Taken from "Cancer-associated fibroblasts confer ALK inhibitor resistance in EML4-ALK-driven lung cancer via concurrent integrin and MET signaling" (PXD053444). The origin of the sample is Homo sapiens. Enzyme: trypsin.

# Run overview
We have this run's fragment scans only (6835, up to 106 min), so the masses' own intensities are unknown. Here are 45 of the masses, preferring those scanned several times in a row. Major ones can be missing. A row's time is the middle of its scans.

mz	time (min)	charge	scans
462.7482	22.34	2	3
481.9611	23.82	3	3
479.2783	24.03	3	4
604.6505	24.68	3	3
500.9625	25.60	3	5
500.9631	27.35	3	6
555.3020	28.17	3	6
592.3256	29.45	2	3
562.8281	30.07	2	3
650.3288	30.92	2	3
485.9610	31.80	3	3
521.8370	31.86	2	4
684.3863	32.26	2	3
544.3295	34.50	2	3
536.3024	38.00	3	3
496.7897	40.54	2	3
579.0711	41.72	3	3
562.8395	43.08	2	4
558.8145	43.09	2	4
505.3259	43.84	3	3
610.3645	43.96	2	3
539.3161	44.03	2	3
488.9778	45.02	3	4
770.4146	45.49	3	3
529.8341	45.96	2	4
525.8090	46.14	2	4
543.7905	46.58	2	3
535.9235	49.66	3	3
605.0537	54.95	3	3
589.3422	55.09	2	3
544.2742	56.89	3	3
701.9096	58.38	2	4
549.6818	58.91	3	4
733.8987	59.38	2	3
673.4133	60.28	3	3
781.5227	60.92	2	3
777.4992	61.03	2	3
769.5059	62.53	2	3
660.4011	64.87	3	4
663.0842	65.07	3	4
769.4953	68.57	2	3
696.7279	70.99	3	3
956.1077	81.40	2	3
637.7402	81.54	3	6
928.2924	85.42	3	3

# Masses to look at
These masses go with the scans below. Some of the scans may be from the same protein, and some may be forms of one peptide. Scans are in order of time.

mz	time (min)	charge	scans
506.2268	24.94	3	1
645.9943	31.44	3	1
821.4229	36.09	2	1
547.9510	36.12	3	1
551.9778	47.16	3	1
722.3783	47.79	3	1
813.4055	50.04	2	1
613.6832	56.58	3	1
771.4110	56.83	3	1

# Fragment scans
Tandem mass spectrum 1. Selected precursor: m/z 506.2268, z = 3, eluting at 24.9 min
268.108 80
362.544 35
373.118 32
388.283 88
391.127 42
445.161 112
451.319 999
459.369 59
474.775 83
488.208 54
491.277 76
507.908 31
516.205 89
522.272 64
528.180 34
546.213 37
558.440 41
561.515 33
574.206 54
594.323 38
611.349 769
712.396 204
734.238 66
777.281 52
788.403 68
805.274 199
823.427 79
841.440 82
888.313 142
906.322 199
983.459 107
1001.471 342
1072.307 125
Plausible peptides: {"AC[Carbamidomethyl]FHC[Carbamidomethyl]ETC[Carbamidomethyl]K[TMTpro]": "99%"}
Identified fragments: 373.118: internal C[Carbamidomethyl]ET-H2O, 391.127: internal C[Carbamidomethyl]ET, 445.161: internal C[Carbamidomethyl]FH, 451.319: y1, 488.208: a4, 516.205: b4, 574.206: internal FHC[Carbamidomethyl]E, 594.323: y2-NH3, 611.349: y2, 712.396: y3, 777.281: a6, 805.274: b6, 823.427: y4-H2O, 841.440: y4, 888.313: b7-H2O, 906.322: b7, 983.459: y5-H2O, 1001.471: y5

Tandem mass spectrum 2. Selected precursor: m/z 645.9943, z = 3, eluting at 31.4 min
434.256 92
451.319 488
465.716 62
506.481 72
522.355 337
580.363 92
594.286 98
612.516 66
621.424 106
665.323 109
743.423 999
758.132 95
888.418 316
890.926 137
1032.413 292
Plausible peptides: {"[TMTpro]-EC[Carbamidomethyl]AARGEDYEK[TMTpro]": "99%"}
Identified fragments: 434.256: b1, 451.319: y1, 580.363: y2, 594.286: b2, 665.323: b3, 743.423: y3

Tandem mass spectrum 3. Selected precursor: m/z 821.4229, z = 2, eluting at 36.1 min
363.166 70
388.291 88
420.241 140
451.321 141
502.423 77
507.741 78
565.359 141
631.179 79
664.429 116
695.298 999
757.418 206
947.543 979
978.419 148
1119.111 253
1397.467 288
Plausible peptides: {"[TMTpro]-DC[Carbamidomethyl]DPGEVNK[TMTpro]": "99%"}
Identified fragments: 420.241: b1, 451.321: y1, 565.359: y2, 664.429: y3, 695.298: b3, 947.543: y6, 978.419: b6

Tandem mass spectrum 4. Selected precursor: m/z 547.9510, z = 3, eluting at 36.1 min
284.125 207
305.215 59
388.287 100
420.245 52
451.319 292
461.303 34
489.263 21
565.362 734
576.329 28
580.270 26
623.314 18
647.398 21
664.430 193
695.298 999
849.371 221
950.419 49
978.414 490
Same neutral mass as scan 3, at another charge and at about the same time. The peaks in common include scan 3's b1, b3, b6, y1, y2 and y3.
Plausible peptides: {"[TMTpro]-DC[Carbamidomethyl]DPGEVNK[TMTpro]": "99%"}
Identified fragments: 284.125: internal PGE, 305.215: intact tag, 420.245: b1, 451.319: y1, 565.362: y2, 580.270: b2, 647.398: y3-NH3, 664.430: y3, 695.298: b3, 849.371: b5, 950.419: a6, 978.414: b6

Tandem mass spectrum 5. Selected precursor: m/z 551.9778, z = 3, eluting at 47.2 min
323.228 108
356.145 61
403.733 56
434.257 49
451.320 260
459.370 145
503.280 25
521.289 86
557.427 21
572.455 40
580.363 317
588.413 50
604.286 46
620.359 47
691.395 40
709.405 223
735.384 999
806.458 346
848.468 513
Plausible peptides: {"[TMTpro]-ESVDLPEEK[TMTpro]": "99%"}
Identified fragments: 356.145: internal PEE, 403.733: y4^2, 434.257: b1, 451.320: y1, 503.280: b2-H2O, 521.289: b2, 580.363: y2, 620.359: b3, 691.395: y3-H2O, 709.405: y3, 735.384: b4, 806.458: y4, 848.468: b5

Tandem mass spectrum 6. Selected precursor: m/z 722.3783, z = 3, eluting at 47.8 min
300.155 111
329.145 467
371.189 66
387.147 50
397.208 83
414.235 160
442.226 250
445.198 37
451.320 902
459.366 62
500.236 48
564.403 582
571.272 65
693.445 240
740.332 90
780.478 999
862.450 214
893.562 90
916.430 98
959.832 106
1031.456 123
Plausible peptides: {"AADALEEQQRC[Carbamidomethyl]ISELK[TMTpro]": "99%"}
Identified fragments: 300.155: internal DAL, 329.145: b4, 371.189: internal ADAL, 414.235: a5, 442.226: b5, 445.198: internal QRC[Carbamidomethyl], 451.320: y1, 500.236: internal LEEQ, 564.403: y2, 571.272: b6, 693.445: y3, 780.478: y4, 862.450: y11^2, 893.562: y5

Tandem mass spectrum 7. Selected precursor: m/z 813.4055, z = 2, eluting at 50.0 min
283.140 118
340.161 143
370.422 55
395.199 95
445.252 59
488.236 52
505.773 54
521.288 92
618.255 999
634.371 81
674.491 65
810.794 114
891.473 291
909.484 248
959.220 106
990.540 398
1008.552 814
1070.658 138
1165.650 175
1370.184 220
Plausible peptides: {"[TMTpro]-SEISSTVPQGGME": "90%"}
Identified fragments: 283.140: internal PQG, 340.161: internal PQGG, 521.288: b2, 618.255: y6, 634.371: b3, 891.473: b6-H2O, 909.484: b6, 990.540: b7-H2O, 1008.552: b7

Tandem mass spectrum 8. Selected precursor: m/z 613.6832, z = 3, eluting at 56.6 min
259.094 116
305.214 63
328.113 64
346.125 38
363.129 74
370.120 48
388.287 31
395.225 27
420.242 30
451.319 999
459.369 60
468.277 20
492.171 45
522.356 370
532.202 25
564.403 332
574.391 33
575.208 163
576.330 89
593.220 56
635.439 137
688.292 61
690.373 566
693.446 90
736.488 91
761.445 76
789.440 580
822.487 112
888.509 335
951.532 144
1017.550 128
Plausible peptides: {"[TMTpro]-DGVNVVEEEIK[TMTpro]": "99%"}
Identified fragments: 259.094: internal EE, 305.214: intact tag, 420.242: b1, 451.319: y1, 564.403: y2, 576.330: b3, 690.373: b4, 693.446: y3, 761.445: a5, 789.440: b5, 822.487: y4, 888.509: b6, 951.532: y5, 1017.550: b7

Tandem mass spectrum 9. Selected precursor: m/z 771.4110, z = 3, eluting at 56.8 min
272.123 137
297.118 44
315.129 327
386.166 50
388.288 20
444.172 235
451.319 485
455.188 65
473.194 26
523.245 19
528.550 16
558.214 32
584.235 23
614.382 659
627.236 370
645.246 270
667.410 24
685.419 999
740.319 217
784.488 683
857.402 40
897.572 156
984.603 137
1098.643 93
Plausible peptides: no reliable match

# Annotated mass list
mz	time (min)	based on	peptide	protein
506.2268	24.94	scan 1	AC[Carbamidomethyl]FHC[Carbamidomethyl]ETC[Carbamidomethyl]K[TMTpro]	LASP1
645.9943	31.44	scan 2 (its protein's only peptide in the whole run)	[TMTpro]-EC[Carbamidomethyl]AARGEDYEK[TMTpro]	SYF2 (rests on one peptide)
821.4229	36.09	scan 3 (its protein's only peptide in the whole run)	[TMTpro]-DC[Carbamidomethyl]DPGEVNK[TMTpro]	MRPL39 (rests on one peptide)
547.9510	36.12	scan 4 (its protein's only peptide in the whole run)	[TMTpro]-DC[Carbamidomethyl]DPGEVNK[TMTpro]	MRPL39 (rests on one peptide)
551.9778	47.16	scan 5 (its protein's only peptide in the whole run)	[TMTpro]-ESVDLPEEK[TMTpro]	AHCTF1 (rests on one peptide)
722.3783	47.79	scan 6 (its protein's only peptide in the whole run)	AADALEEQQRC[Carbamidomethyl]ISELK[TMTpro]	NUMA1 (rests on one peptide)
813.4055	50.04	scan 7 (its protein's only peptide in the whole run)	[TMTpro]-SEISSTVPQGGME	TSR1 (rests on one peptide)
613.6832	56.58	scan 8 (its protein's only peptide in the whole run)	[TMTpro]-DGVNVVEEEIK[TMTpro]	BMP2K (rests on one peptide)
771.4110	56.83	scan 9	unassigned	-